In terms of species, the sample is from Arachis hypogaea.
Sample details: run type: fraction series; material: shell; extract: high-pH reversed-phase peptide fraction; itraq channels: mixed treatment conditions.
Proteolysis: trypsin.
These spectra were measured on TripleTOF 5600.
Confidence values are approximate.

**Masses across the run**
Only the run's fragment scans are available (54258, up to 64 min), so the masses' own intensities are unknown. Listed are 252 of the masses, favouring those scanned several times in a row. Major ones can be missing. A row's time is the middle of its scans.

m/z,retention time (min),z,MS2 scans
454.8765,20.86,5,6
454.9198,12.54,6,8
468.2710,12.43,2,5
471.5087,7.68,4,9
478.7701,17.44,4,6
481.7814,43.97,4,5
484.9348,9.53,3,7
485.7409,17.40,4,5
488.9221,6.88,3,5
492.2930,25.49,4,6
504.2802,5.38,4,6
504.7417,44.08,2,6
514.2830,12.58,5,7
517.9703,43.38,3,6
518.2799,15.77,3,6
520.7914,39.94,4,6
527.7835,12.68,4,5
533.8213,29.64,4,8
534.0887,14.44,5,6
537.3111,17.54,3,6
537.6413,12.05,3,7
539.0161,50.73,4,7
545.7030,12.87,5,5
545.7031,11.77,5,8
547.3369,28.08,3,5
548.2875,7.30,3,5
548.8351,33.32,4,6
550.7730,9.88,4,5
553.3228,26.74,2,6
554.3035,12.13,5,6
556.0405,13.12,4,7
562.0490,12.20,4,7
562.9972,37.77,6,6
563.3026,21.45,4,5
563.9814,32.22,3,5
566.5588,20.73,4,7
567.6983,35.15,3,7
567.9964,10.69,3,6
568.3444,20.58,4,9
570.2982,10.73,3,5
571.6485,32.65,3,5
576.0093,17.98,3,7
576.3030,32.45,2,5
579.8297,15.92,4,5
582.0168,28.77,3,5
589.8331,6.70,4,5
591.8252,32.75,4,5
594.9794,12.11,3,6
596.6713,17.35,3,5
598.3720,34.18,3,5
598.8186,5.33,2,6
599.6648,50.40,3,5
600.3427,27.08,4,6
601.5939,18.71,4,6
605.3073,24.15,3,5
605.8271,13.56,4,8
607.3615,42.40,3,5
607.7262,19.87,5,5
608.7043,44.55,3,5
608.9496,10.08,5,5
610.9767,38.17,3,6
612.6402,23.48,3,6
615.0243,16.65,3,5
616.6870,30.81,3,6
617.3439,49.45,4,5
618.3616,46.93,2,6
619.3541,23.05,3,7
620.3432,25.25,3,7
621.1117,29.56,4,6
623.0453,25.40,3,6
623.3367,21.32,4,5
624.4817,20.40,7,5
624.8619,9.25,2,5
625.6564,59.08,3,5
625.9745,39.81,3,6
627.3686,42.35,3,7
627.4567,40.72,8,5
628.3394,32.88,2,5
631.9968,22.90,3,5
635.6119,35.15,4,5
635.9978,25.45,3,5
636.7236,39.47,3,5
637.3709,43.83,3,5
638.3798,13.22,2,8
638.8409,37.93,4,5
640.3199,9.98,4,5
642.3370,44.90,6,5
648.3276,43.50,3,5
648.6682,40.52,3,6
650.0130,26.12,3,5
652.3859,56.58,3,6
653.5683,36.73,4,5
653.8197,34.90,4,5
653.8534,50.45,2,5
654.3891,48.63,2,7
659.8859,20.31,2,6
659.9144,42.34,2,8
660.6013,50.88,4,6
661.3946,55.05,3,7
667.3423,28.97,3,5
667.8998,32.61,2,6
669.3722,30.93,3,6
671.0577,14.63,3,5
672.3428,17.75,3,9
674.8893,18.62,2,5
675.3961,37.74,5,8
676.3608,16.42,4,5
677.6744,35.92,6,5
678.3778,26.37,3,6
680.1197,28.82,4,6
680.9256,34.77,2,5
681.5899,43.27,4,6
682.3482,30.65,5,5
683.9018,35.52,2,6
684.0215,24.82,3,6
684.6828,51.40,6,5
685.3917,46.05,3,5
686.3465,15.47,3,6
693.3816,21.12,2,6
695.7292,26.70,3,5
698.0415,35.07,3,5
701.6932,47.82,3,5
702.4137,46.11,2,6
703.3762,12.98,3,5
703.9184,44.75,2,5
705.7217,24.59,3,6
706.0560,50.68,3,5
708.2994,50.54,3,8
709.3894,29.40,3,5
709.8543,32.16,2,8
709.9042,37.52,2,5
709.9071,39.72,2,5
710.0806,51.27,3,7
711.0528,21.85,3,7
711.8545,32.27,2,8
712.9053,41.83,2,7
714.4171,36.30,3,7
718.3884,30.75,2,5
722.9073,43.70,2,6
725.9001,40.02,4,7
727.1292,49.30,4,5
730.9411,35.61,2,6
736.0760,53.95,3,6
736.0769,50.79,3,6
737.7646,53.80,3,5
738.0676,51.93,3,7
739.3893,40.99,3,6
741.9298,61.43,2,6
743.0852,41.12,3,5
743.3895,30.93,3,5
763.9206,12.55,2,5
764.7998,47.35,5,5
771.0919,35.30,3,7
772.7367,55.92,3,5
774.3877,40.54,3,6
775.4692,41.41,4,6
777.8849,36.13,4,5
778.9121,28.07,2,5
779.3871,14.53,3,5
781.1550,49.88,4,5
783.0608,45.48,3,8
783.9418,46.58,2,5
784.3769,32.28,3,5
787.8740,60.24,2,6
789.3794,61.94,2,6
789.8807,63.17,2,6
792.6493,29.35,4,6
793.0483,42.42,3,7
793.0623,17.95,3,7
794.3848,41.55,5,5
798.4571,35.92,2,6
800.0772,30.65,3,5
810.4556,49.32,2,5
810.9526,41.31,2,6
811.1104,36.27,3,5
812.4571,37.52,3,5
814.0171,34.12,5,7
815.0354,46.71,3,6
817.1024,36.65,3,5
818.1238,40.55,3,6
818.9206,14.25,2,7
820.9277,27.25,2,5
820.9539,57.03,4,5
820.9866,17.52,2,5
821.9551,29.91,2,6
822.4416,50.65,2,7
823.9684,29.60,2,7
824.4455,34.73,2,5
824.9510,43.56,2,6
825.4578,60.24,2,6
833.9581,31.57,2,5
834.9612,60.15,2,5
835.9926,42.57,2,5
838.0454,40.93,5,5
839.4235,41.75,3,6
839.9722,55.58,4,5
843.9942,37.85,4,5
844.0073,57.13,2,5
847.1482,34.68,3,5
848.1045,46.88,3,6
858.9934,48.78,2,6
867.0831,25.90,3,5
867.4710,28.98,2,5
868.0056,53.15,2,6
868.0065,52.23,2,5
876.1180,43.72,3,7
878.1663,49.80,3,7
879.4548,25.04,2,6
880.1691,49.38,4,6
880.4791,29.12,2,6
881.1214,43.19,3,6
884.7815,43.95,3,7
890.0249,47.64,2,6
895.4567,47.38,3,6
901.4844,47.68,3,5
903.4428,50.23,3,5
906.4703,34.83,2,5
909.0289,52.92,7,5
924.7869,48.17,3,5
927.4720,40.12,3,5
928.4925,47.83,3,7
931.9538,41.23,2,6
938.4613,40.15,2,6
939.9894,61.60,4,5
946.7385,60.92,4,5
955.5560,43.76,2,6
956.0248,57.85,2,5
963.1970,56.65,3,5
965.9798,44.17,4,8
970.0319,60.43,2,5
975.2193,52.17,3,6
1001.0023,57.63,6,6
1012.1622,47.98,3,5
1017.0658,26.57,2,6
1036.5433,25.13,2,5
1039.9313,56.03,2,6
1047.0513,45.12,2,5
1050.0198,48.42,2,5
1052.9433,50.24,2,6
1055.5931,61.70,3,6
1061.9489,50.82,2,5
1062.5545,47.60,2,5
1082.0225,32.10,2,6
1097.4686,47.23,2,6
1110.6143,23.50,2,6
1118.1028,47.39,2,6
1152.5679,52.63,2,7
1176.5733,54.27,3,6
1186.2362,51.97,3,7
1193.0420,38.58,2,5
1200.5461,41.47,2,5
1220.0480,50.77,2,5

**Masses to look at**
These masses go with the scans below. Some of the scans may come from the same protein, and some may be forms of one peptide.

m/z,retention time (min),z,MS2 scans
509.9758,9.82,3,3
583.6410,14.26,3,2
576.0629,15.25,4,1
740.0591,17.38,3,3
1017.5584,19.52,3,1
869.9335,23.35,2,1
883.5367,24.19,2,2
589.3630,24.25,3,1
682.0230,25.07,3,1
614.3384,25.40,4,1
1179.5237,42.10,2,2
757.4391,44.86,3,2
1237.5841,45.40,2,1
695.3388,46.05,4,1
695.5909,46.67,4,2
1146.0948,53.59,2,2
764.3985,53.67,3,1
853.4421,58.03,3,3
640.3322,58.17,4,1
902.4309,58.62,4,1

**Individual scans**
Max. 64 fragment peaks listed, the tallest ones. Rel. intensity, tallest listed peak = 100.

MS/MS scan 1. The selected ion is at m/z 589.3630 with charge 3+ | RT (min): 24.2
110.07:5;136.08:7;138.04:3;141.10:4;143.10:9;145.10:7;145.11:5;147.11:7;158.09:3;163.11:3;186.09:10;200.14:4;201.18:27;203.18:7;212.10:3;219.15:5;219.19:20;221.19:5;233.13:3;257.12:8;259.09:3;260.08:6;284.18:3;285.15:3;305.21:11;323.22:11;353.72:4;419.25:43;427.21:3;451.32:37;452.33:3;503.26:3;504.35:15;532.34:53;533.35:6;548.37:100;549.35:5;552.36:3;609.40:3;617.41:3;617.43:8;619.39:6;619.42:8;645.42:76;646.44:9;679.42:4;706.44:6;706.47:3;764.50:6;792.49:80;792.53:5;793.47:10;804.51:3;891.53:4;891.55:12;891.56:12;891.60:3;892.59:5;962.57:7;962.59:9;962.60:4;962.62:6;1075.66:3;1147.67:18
Identified fragments: {"y1 +K[+304.2054]": 451.32, "y2 +P": 548.37, "b1 +[+304.2054]-N": 419.25, "b2 +L": 532.34, "b3 +L": 645.42, "b4 +F": 792.49, "b5 +V": 891.56, "b6 +A": 962.59, "b8 +NA": 1147.67, "a2": 504.35, "a3": 617.43, "a4": 764.50, "AN-CO internal": 158.09, "AN internal": 186.09, "ANA internal": 257.12, "VAN internal": 285.15}
Ranked matches:
  [+304.2054]-NLLFVANAAPK[+304.2054] (confidence 99%)

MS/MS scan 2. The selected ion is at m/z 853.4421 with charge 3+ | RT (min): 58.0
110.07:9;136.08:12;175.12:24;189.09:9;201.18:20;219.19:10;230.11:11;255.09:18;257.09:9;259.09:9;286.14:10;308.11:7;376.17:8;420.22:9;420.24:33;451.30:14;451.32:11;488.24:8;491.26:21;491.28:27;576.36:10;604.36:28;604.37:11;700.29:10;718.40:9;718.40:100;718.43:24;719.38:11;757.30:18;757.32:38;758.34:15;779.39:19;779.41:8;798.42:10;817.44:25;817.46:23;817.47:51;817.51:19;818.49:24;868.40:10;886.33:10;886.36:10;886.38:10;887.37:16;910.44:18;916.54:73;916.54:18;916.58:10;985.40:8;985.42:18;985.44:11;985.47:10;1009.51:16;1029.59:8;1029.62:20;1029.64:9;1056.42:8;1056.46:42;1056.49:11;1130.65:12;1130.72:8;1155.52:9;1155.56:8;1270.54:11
Identified fragments: {"y1 +R": 175.12, "y5": 700.29, "y6 +G": 757.32, "y7 +E": 886.36, "y8 +V": 985.42, "y9 +A": 1056.46, "y10 +V": 1155.52, "y11 +D": 1270.54, "b1 +[+304.2054]-D": 420.24, "b2 +A": 491.28, "b3 +I": 604.36, "b4 +N": 718.40, "b5 +V": 817.47, "b6 +V": 916.54, "b7 +L": 1029.62, "y3-NH3": 376.17, "a3": 576.36, "TS internal": 189.09, "ADV internal": 286.14}
Ranked matches:
  [+304.2054]-DAINVVLTSADVAVEGFC[+57.0215]MSR (confidence 90%)

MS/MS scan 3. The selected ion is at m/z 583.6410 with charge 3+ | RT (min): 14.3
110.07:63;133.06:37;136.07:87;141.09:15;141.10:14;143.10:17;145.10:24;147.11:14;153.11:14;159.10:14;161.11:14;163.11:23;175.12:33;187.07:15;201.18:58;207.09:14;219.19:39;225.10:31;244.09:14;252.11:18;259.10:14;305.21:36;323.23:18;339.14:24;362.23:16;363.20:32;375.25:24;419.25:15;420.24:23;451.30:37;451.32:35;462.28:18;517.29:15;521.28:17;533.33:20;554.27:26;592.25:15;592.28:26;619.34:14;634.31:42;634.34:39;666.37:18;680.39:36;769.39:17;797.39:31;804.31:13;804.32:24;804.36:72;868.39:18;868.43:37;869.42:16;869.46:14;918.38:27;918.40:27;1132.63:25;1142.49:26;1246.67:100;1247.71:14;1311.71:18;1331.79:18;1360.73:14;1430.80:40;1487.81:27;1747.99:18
Identified fragments: {"y1 +N": 133.06, "b2 +[+304.2054]-TD": 521.28, "b8": 1132.63, "b9 +N": 1246.67, "b10++ +L": 680.39, "b11 +A": 1430.80, "b12 +G": 1487.81, "y2-H2O": 244.09, "tag ion": 305.21}
Ranked matches:
  [+304.2054]-TDSRPSIANLAGEN (confidence 98%)

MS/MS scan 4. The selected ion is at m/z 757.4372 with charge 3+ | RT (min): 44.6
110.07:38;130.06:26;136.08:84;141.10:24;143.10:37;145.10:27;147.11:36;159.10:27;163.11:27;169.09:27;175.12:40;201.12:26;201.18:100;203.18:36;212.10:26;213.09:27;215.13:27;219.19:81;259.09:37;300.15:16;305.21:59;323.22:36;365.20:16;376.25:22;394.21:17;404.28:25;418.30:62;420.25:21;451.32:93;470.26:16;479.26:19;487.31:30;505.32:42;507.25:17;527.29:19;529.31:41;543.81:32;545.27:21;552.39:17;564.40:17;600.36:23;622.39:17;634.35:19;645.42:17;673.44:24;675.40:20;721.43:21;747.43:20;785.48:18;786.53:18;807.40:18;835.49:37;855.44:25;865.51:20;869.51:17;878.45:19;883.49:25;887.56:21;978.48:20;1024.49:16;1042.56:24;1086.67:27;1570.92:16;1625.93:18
Identified fragments: {"y1 +R": 175.12, "y4 +TRP": 529.31, "y9": 1042.56, "y16++": 883.49, "b1 +[+304.2054]-L": 418.30, "b2 +S": 505.32, "b6": 887.56, "y7-NH3": 855.44, "b2-H2O": 487.31, "tag ion": 305.21}
Ranked matches:
  [+304.2054]-LSPALTEVLGIEVDTRPR (confidence 90%)

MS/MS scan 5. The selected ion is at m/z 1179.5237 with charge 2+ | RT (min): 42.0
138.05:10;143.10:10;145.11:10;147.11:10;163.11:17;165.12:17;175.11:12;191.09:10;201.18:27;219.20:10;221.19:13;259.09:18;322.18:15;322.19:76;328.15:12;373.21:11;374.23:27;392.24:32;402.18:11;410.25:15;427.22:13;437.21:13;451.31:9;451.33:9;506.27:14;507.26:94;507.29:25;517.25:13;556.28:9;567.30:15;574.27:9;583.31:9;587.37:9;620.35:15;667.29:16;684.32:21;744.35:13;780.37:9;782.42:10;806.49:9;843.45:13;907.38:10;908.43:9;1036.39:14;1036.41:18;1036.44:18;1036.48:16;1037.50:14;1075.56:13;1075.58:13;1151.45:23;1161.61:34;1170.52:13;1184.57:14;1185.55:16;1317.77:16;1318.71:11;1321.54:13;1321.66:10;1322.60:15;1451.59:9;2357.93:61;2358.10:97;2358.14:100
Identified fragments: {"y1 +R": 175.11, "y2 +F": 322.19, "y3 +D": 437.21, "y6 +YC[+57.0215]F": 907.38, "y7 +E": 1036.41, "y8 +D": 1151.45, "y10 +AV": 1321.54, "b1 +[+304.2054]-S": 392.24, "b2 +N[+0.9840]": 507.26, "b3 +C[+57.0215]": 667.29, "b4 +I": 780.37, "b5 +Q": 908.43, "b6 +E": 1037.50, "b9 +AVD": 1322.60, "precursor-H2O++": 1170.52}
Ranked matches:
  [+304.2054]-SN[+0.9840]C[+57.0215]IQEAVDEYC[+57.0215]FDFR (confidence 99%)

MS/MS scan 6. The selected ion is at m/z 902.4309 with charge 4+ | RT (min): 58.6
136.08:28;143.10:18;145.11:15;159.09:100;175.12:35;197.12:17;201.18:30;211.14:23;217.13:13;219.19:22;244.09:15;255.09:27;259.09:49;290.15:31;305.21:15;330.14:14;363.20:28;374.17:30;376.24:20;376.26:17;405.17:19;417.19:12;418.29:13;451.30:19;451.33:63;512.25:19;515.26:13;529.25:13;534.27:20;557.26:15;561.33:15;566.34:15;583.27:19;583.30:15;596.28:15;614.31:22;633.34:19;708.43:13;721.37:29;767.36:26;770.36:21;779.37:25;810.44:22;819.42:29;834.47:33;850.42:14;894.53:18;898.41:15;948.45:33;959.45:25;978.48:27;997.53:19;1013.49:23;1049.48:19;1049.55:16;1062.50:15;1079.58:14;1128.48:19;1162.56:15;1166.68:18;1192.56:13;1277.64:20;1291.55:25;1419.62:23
Identified fragments: {"y1 +R": 175.12, "y2 +D": 290.15, "y3 +D": 405.17, "y6 +FQV": 779.37, "y7 +A": 850.42, "y8 +Q": 978.48, "y9 +A": 1049.48, "b1 +[+304.2054]-A": 376.24, "b3 +GQ": 561.33, "b5 +EE": 819.42, "b6 +E": 948.45, "b7 +N": 1062.50, "b11": 1419.62, "y7-NH3++": 417.19, "EGG internal": 244.09, "tag ion": 305.21}
Ranked matches:
  [+304.2054]-AGQEEENEGGNIFSGFTPEFLAQAFQVDDR (confidence 90%)

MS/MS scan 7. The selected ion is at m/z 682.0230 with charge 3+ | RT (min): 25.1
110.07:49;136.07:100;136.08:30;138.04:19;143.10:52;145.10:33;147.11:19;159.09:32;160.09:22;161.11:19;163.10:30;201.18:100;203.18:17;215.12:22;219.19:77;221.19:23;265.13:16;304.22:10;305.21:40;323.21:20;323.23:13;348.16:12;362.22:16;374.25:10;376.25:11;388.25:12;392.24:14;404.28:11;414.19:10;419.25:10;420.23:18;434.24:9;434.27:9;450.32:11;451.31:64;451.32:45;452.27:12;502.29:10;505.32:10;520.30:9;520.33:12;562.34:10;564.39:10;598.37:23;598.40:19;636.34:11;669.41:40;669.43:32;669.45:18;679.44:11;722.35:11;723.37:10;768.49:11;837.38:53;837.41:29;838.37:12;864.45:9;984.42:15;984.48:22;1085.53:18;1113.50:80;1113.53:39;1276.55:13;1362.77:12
Identified fragments: {"y1 +K[+304.2054]": 451.32, "y2 +F": 598.37, "y3 +A": 669.43, "y4 +V": 768.49, "b1 +[+304.2054]-S": 392.24, "b2 +Q": 520.30, "b4 +SD": 722.35, "b5 +N[+0.9840]": 837.38, "b7 +FE": 1113.50, "b8 +Y": 1276.55, "b2-H2O": 502.29, "imm(Y)": 136.07, "tag ion": 305.21}
Ranked matches:
  [+304.2054]-SQSDN[+0.9840]FEYVAFK[+304.2054] (confidence 99%)

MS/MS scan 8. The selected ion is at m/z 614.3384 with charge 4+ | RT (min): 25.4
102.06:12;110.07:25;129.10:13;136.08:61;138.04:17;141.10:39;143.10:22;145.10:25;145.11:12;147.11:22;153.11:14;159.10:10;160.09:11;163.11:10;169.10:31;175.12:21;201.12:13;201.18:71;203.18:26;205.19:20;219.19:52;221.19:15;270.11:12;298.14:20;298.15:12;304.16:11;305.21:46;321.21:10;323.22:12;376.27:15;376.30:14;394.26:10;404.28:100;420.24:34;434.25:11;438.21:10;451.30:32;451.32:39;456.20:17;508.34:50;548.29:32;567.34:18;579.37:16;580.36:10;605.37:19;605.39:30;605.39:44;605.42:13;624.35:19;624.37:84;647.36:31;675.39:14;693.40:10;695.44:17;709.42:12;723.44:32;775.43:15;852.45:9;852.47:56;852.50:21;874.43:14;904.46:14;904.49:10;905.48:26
Identified fragments: {"y1 +K[+304.2054]": 451.32, "y2 +G": 508.34, "y3 +P": 605.39, "b1 +[+304.2054]-V": 404.28, "b2 +Y": 567.34, "b3 +G": 624.37, "b4 +V": 723.44, "b5 +E": 852.47, "a4": 695.44, "EPA internal": 298.14, "imm(E)": 102.06, "imm(Y)": 136.08, "tag ion": 305.21}
Ranked matches:
  [+304.2054]-VYGVEPAESAVLN[+0.9840]GGTPGK[+304.2054] (confidence 85%)
  [+304.2054]-VYGVEPAESAVLNGGTPGK[+304.2054] picked at isotope +1 (confidence 5%)
Deamidation and a 13C precursor both add about 1 Da.

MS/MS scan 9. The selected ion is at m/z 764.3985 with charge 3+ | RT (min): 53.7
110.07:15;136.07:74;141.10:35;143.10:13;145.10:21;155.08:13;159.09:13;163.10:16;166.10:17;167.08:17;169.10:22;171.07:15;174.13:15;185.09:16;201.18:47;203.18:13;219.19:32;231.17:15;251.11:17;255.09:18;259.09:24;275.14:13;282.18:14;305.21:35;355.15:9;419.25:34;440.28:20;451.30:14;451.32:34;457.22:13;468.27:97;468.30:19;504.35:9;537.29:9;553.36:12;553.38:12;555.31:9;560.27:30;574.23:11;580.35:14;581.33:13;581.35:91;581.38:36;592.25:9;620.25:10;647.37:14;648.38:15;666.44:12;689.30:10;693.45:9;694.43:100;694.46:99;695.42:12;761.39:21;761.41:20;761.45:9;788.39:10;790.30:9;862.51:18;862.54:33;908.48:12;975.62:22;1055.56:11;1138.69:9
Identified fragments: {"y2 +LV": 231.17, "y4 +ST": 419.25, "b1 +[+304.2054]-Y": 468.27, "b2 +L": 581.35, "b3 +L": 694.46, "b5 +PA": 862.54, "b6 +L": 975.62, "b7 +Y": 1138.69, "a1": 440.28, "a2": 553.36, "a3": 666.44, "LPA internal": 282.18, "PALYD internal": 560.27, "imm(Y)": 136.07, "tag ion": 305.21}
Ranked matches:
  [+304.2054]-YLLPALYDPSTSSC[+57.0215]STLV (confidence 90%)

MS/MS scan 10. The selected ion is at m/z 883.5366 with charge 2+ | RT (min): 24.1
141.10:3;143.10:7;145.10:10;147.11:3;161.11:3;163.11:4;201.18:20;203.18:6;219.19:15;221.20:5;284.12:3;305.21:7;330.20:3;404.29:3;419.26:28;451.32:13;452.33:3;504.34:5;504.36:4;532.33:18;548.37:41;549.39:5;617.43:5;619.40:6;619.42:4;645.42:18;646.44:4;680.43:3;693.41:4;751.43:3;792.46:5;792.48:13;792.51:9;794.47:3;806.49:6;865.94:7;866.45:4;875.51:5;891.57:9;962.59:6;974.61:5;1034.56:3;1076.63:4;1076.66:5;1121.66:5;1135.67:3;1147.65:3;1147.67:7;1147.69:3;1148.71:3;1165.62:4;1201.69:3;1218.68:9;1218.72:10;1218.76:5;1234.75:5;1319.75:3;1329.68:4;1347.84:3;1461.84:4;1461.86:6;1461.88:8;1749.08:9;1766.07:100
Same neutral mass as scan 1, at another charge and at about the same time. Shared peaks include that scan's b2, b3, b4, b5, b6, b8, y1 and y2.
Identified fragments: {"y1 +K[+304.2054]": 451.32, "y2 +P": 548.37, "y3 +A": 619.40, "y6 +ANA": 875.51, "y7 +V": 974.61, "y8 +F": 1121.66, "y9 +L": 1234.75, "y10 +L": 1347.84, "b1 +[+304.2054]-N": 419.26, "b2 +L": 532.33, "b3 +L": 645.42, "b4 +F": 792.48, "b5 +V": 891.57, "b6 +A": 962.59, "b7 +N": 1076.63, "b8 +A": 1147.67, "b9 +A": 1218.72, "b9-NH3": 1201.69, "a2": 504.34, "a3": 617.43, "precursor": 1766.07, "tag ion": 305.21}
Ranked matches:
  [+304.2054]-NLLFVANAAPK[+304.2054] (confidence 99%)

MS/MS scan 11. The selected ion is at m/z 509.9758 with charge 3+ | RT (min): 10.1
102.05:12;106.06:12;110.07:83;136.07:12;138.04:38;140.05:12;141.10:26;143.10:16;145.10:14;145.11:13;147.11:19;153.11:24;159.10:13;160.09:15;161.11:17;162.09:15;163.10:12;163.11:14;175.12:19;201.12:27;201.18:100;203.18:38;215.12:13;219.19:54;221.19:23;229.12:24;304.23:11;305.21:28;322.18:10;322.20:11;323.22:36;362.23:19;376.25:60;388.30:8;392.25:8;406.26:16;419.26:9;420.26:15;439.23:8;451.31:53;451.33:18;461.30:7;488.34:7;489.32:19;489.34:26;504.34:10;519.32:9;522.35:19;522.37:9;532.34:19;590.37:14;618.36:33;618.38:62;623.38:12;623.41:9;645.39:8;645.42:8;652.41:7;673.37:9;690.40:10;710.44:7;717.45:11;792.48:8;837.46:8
Identified fragments: {"y1 +K[+304.2054]": 451.31, "y2 +A": 522.35, "y3 +T": 623.41, "y4 +S": 710.44, "b1 +[+304.2054]-A": 376.25, "b2 +I": 489.34, "b3 +E": 618.38, "b4 +V": 717.45, "a3": 590.37}
Ranked matches:
  [+304.2054]-AIEVTSTAK[+304.2054] (confidence 99%)

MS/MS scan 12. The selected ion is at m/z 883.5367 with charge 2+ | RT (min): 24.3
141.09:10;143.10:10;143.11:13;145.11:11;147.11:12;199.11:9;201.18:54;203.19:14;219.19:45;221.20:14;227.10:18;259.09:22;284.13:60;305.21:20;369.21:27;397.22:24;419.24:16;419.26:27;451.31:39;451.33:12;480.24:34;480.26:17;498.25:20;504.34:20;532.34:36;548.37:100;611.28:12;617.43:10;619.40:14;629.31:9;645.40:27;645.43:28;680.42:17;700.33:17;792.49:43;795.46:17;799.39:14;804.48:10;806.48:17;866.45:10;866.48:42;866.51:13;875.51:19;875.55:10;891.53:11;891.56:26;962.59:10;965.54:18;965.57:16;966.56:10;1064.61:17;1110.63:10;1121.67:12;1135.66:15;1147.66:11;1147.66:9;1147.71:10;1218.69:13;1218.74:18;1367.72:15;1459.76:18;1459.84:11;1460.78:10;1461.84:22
Same precursor as scan 10 and at about the same time. The peaks in common include scan 10's b4, b5, b6, b8, y1, y2, y3 and y8.
Identified fragments: {"y1 +K[+304.2054]": 451.31, "y2 +P": 548.37, "y3 +A": 619.40, "y5 +NA": 804.48, "y8 +FVA": 1121.67, "b1 +[+304.2054]-N": 419.26, "b2 +L": 532.34, "b3 +L": 645.43, "b4 +F": 792.49, "b5 +V": 891.56, "b6 +A": 962.59, "b8 +NA": 1147.66, "b9 +A": 1218.69, "a2": 504.34, "a3": 617.43}
Ranked matches:
  [+304.2054]-NLLFVANAAPK[+304.2054] (confidence 99%)

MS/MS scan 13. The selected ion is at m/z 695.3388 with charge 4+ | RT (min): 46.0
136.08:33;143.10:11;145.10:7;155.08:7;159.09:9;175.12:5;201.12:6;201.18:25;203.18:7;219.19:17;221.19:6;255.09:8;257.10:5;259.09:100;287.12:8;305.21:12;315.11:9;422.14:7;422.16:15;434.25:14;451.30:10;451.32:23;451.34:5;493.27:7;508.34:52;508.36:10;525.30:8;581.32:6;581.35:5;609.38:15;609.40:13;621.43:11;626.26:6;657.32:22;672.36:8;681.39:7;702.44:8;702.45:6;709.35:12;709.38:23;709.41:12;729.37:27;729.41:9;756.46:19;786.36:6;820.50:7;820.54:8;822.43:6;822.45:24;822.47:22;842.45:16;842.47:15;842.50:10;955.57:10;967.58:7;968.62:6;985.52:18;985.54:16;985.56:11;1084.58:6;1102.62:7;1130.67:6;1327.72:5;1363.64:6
Identified fragments: {"y1 +R": 175.12, "b2 +[+304.2054]-GY": 525.30, "b3 +F": 672.36, "b4 +G": 729.37, "b5 +L": 842.47, "b6 +I": 955.57, "b7 +F": 1102.62, "imm(Y)": 136.08, "tag ion": 305.21}
Ranked matches:
  [+304.2054]-GYFGLIFPGC[+57.0215]PSTYEEPAQQGR (confidence 90%)
Likely also present: [+304.2054]-EFQLYVSGVFTGK[+304.2054], 3+, precursor 695.05. Ions: y2 508.34, b2 581.32, y3 609.38, y4 756.46, b5 985.54, b9 1327.72

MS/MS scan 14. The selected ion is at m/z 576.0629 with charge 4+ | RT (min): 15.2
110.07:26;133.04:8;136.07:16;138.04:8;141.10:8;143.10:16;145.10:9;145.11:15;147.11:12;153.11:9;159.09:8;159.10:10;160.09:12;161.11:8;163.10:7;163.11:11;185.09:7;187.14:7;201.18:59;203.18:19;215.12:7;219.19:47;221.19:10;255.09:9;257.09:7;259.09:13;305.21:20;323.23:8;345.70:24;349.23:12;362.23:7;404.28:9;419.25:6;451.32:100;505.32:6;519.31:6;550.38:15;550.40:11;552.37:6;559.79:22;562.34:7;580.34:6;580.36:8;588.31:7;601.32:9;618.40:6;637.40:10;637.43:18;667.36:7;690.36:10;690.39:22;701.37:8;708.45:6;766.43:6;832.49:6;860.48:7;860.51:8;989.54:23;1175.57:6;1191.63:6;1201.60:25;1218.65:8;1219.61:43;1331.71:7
Identified fragments: {"y1 +K[+304.2054]": 451.32, "y2 +V": 550.38, "y3 +S": 637.43, "y4 +A": 708.45, "b1 +[+304.2054]-G": 362.23, "b4 +RGN[+0.9840]": 690.39, "b4++": 345.70, "b6 +GI": 860.48, "b7 +E": 989.54, "b8++ +E": 559.79, "b9 +T": 1219.61, "b9-H2O": 1201.60, "a6": 832.49, "imm(C(cam))": 133.04, "tag ion": 305.21}
Ranked matches:
  [+304.2054]-GRGN[+0.9840]GIEETIC[+57.0215]TASVK[+304.2054] (confidence 98%)

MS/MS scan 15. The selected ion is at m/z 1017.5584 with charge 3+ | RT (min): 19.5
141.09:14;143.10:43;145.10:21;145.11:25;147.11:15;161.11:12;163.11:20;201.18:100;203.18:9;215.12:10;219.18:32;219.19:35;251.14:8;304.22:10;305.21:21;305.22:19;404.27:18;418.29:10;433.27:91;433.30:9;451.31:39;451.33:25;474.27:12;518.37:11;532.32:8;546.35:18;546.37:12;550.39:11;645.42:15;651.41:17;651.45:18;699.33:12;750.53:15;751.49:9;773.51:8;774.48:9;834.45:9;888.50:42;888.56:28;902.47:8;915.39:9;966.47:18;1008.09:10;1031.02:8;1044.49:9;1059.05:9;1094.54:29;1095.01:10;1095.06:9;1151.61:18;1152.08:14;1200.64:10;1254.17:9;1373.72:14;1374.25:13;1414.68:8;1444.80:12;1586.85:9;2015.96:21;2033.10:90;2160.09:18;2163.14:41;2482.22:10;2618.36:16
Identified fragments: {"y2 +VK[+304.2054]": 550.39, "b1 +[+304.2054]-Q": 433.27, "b2 +I": 546.35, "b3 +V": 645.42, "b17++": 1094.54}
Ranked matches:
  [+304.2054]-QIVQNLRGENESEEEGAIVTVK[+304.2054] (confidence 90%)

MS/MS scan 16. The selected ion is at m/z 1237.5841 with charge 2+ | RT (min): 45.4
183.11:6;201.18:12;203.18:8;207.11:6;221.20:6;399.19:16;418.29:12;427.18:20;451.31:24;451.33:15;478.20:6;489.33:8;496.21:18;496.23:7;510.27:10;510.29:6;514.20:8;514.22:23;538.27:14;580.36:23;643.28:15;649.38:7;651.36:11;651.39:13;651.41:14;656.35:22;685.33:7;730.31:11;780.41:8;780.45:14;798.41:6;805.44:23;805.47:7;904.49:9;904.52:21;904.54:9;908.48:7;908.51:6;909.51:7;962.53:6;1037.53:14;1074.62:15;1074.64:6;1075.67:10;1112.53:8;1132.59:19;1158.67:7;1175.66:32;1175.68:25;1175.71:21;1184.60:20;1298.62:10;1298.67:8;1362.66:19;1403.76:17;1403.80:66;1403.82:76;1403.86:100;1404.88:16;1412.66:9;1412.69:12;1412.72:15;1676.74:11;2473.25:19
Identified fragments: {"y6": 656.35, "y15": 1676.74, "b5": 538.27, "b6 +I": 651.36, "b7 +F": 798.41, "b10 +PGC[+57.0215]": 1112.53, "b7-H2O": 780.41}
Ranked matches:
  GYFGLIFPGC[+57.0215]PSTYEEPAQQGR (confidence 60%)

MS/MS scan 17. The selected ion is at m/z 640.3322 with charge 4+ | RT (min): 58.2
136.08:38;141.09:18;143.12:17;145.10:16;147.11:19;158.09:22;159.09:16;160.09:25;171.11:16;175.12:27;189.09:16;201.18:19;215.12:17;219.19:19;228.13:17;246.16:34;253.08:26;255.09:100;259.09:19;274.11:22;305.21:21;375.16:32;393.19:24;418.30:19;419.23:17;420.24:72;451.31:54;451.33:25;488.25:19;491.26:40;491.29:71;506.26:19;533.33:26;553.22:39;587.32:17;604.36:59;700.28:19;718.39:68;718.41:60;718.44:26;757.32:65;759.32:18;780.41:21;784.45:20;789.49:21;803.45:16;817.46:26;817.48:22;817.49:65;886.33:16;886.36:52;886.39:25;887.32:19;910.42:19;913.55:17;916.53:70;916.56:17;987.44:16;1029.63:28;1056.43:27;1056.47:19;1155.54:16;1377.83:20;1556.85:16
Same neutral mass as scan 2, at another charge and at about the same time. Recurring here: scan 2's b6, b7, y1, y5, y6, y7, y9 and y10.
Identified fragments: {"y1 +R": 175.12, "y3 +MS": 393.19, "y4 +C[+57.0215]": 553.22, "y5 +F": 700.28, "y6 +G": 757.32, "y7 +E": 886.36, "y9 +AV": 1056.47, "y10 +V": 1155.54, "b1 +[+304.2054]-D": 420.24, "b2 +A": 491.29, "b3 +I": 604.36, "b4 +N": 718.41, "b5 +V": 817.48, "b6 +V": 916.53, "b7 +L": 1029.63, "y1-NH3": 158.09, "b13-NH3": 1556.85, "a5": 789.49, "tag ion": 305.21}
Ranked matches:
  [+304.2054]-DAINVVLTSADVAVEGFC[+57.0215]MSR (confidence 90%)

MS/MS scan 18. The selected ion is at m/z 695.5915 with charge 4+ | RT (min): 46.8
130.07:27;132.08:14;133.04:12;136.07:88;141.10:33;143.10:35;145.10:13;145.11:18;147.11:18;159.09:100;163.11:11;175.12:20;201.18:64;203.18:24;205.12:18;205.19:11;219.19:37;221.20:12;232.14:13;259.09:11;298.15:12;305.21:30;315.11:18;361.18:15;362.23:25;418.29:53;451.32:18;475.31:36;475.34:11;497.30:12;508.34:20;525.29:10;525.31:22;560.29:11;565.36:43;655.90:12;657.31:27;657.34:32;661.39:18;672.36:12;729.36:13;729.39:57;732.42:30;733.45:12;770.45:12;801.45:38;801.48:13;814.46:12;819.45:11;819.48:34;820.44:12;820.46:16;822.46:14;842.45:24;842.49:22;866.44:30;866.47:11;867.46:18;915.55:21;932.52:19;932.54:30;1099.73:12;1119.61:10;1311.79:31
Identified fragments: {"y1 +R": 175.12, "y2 +G": 232.14, "y3 +Q[+0.9840]": 361.18, "y5 +AQ": 560.29, "y6 +P": 657.34, "b1 +[+304.2054]-G": 362.23, "b2 +Y": 525.29, "b3 +F": 672.36, "b4 +G": 729.39, "a2": 497.30, "imm(C(cam))": 133.04, "imm(Y)": 136.07}
Ranked matches:
  [+304.2054]-GYFGLIFPGC[+57.0215]PSTYEEPAQQ[+0.9840]GR (confidence 40%)
  [+304.2054]-GYFGLIFPGC[+57.0215]PSTYEEPAQQGR picked at isotope +1 (confidence 5%)
Deamidation and a 13C precursor both add about 1 Da.

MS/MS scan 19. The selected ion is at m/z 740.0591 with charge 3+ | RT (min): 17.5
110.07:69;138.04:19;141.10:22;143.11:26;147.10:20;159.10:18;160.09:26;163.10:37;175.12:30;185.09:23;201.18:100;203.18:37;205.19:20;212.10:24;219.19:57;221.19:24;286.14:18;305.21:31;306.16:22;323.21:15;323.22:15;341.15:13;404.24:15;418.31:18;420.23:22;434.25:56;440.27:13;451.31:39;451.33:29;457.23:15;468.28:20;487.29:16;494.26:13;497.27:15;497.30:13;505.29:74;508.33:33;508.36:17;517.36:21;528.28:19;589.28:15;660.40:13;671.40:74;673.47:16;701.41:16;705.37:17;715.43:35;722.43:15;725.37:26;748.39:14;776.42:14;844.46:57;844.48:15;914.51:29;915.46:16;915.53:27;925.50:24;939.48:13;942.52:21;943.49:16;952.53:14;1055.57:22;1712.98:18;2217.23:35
Identified fragments: {"y1 +K[+304.2054]": 451.33, "y2 +G": 508.33, "y3 +Y": 671.40, "y6 +SGV": 914.51, "b1 +[+304.2054]-E": 434.25, "b2 +A": 505.29, "b4 +PL": 715.43, "b5 +E": 844.48, "b2-H2O": 487.29, "b8-H2O": 1055.57, "tag ion": 305.21}
Ranked matches:
  [+304.2054]-EAPLEAASAC[+57.0215]SGVYGK[+304.2054] (confidence 99%)

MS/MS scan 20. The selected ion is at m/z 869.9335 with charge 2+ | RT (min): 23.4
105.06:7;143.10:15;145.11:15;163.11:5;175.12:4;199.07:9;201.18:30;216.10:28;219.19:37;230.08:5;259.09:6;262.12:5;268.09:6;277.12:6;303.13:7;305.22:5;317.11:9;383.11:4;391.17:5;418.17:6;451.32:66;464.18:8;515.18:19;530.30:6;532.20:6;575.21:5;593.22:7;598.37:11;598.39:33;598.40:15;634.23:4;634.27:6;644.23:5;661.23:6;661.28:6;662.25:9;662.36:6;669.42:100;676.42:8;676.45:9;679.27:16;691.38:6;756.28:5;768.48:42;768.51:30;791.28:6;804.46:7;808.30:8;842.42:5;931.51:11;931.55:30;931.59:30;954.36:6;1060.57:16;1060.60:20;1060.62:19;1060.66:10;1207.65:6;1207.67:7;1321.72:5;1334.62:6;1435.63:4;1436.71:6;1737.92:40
Against scan 7, the neutral mass is about 305.19 Da lighter. Shared peaks include scan 7's y1, y2, y3 and y4. Shifted by that mass: scan 7's b7 to 808.30.
Identified fragments: {"y1 +K[+304.2054]": 451.32, "y2 +F": 598.39, "y3 +A": 669.42, "y4 +V": 768.48, "y5 +Y": 931.55, "y6 +E": 1060.60, "y7 +F": 1207.67, "y8 +N": 1321.72, "y9 +D": 1436.71, "b2 +SQ": 216.10, "b3 +S": 303.13, "b5 +DN": 532.20, "b6 +F": 679.27, "b7 +E": 808.30, "b2-NH3": 199.07, "b5-NH3": 515.18, "b6-NH3": 662.25, "b7-NH3": 791.28, "b8-NH3": 954.36, "DN internal": 230.08, "NF internal": 262.12, "FE internal": 277.12, "SDN internal": 317.11, "SDNF internal": 464.18}
Ranked matches:
  SQSDNFEYVAFK[+304.2054] (confidence 99%)

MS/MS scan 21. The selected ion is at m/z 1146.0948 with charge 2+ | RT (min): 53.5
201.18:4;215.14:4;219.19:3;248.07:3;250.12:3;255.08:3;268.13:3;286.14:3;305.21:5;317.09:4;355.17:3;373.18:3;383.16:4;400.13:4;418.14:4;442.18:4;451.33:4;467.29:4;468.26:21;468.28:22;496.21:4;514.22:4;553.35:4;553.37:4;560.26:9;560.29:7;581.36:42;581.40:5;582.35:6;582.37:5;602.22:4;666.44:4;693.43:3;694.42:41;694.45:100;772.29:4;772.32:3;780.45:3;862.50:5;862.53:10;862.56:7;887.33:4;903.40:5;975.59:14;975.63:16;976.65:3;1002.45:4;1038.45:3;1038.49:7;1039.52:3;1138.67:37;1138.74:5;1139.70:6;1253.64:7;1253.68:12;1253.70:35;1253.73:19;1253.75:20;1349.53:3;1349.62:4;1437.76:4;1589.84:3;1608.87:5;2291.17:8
The same neutral mass as scan 9, in a different charge state and at about the same time. Shared peaks include scan 9's b2, b3, b5, b6 and b7.
Identified fragments: {"y10": 1038.49, "b1 +[+304.2054]-Y": 468.28, "b2 +L": 581.36, "b3 +L": 694.45, "b5 +PA": 862.53, "b6 +L": 975.63, "b7 +Y": 1138.67, "b8 +D": 1253.70, "a2": 553.37, "a3": 666.44, "precursor": 2291.17, "TL internal": 215.14, "PST internal": 286.14, "tag ion": 305.21}
Ranked matches:
  [+304.2054]-YLLPALYDPSTSSC[+57.0215]STLV (confidence 90%)

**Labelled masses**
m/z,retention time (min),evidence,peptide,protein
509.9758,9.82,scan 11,[+304.2054]-AIEVTSTAK[+304.2054],ER membrane protein complex subunit 1 (A0A445B4I2)
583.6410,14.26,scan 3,[+304.2054]-TDSRPSIANLAGEN,Cupin type-1 domain-containing protein (A0A445CPR7)
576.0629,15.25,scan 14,[+304.2054]-GRGN[+0.9840]GIEETIC[+57.0215]TASVK[+304.2054],Cupin type-1 domain-containing protein (A0A445CPR7)
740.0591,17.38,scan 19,[+304.2054]-EAPLEAASAC[+57.0215]SGVYGK[+304.2054],Protein EXORDIUM (A0A445C9I2)
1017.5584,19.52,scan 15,[+304.2054]-QIVQNLRGENESEEEGAIVTVK[+304.2054],Cupin type-1 domain-containing protein (A0A445CPR7)
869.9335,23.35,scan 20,SQSDNFEYVAFK[+304.2054],Cupin type-1 domain-containing protein (A0A445CPR7)
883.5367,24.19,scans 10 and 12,[+304.2054]-NLLFVANAAPK[+304.2054],ER membrane protein complex subunit 1 (A0A445B4I2)
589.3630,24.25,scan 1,[+304.2054]-NLLFVANAAPK[+304.2054],ER membrane protein complex subunit 1 (A0A445B4I2)
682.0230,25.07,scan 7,[+304.2054]-SQSDN[+0.9840]FEYVAFK[+304.2054],Cupin type-1 domain-containing protein (A0A445CPR7)
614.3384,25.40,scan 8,[+304.2054]-VYGVEPAESAVLN[+0.9840]GGTPGK[+304.2054],Cysteine synthase (A0A444XM16)
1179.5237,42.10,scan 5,[+304.2054]-SN[+0.9840]C[+57.0215]IQEAVDEYC[+57.0215]FDFR,ER membrane protein complex subunit 1 (A0A445B4I2)
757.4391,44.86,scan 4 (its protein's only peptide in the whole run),[+304.2054]-LSPALTEVLGIEVDTRPR,DM2 domain-containing protein (A0A444X9N7) (rests on one peptide)
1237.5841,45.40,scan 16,GYFGLIFPGC[+57.0215]PSTYEEPAQQGR (uncertain),"Cupin type-1 domain-containing protein (A0A445CPR7), if the peptide is right"
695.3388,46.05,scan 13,[+304.2054]-GYFGLIFPGC[+57.0215]PSTYEEPAQQGR,Cupin type-1 domain-containing protein (A0A445CPR7)
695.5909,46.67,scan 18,[+304.2054]-GYFGLIFPGC[+57.0215]PSTYEEPAQQ[+0.9840]GR (only a guess),"Cupin type-1 domain-containing protein (A0A445CPR7), if the peptide is right"
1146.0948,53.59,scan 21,[+304.2054]-YLLPALYDPSTSSC[+57.0215]STLV,a variant or close relative of Protein EXORDIUM (A0A445C9I2)
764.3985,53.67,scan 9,[+304.2054]-YLLPALYDPSTSSC[+57.0215]STLV,a variant or close relative of Protein EXORDIUM (A0A445C9I2)
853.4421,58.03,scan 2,[+304.2054]-DAINVVLTSADVAVEGFC[+57.0215]MSR,Protein EXORDIUM (A0A445C9I2)
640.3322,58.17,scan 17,[+304.2054]-DAINVVLTSADVAVEGFC[+57.0215]MSR,Protein EXORDIUM (A0A445C9I2)
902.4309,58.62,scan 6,[+304.2054]-AGQEEENEGGNIFSGFTPEFLAQAFQVDDR,Cupin type-1 domain-containing protein (A0A445CPR7)

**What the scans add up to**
- Scans 1, 5, 10, 11 and 12: 3 peptides of ER membrane protein complex subunit 1 (Ahy_A10g048168, A0A445B4I2). These scans cover residues 647-662, 708-718 and 834-842 of its 981 residues.
- Scans 2, 9, 17, 19 and 21: 3 peptides of Protein EXORDIUM (Ahy_A07g033495, A0A445C9I2) or of its close relatives.
- Scans 3, 6, 7, 13, 14, 15 and 20: 6 peptides of Cupin type-1 domain-containing protein (Ahy_A06g027766, A0A445CPR7). These scans cover residues 99-120, 249-300, 340-355 and 457-482 of its 528 residues. Scans 16 and 18 may belong here too.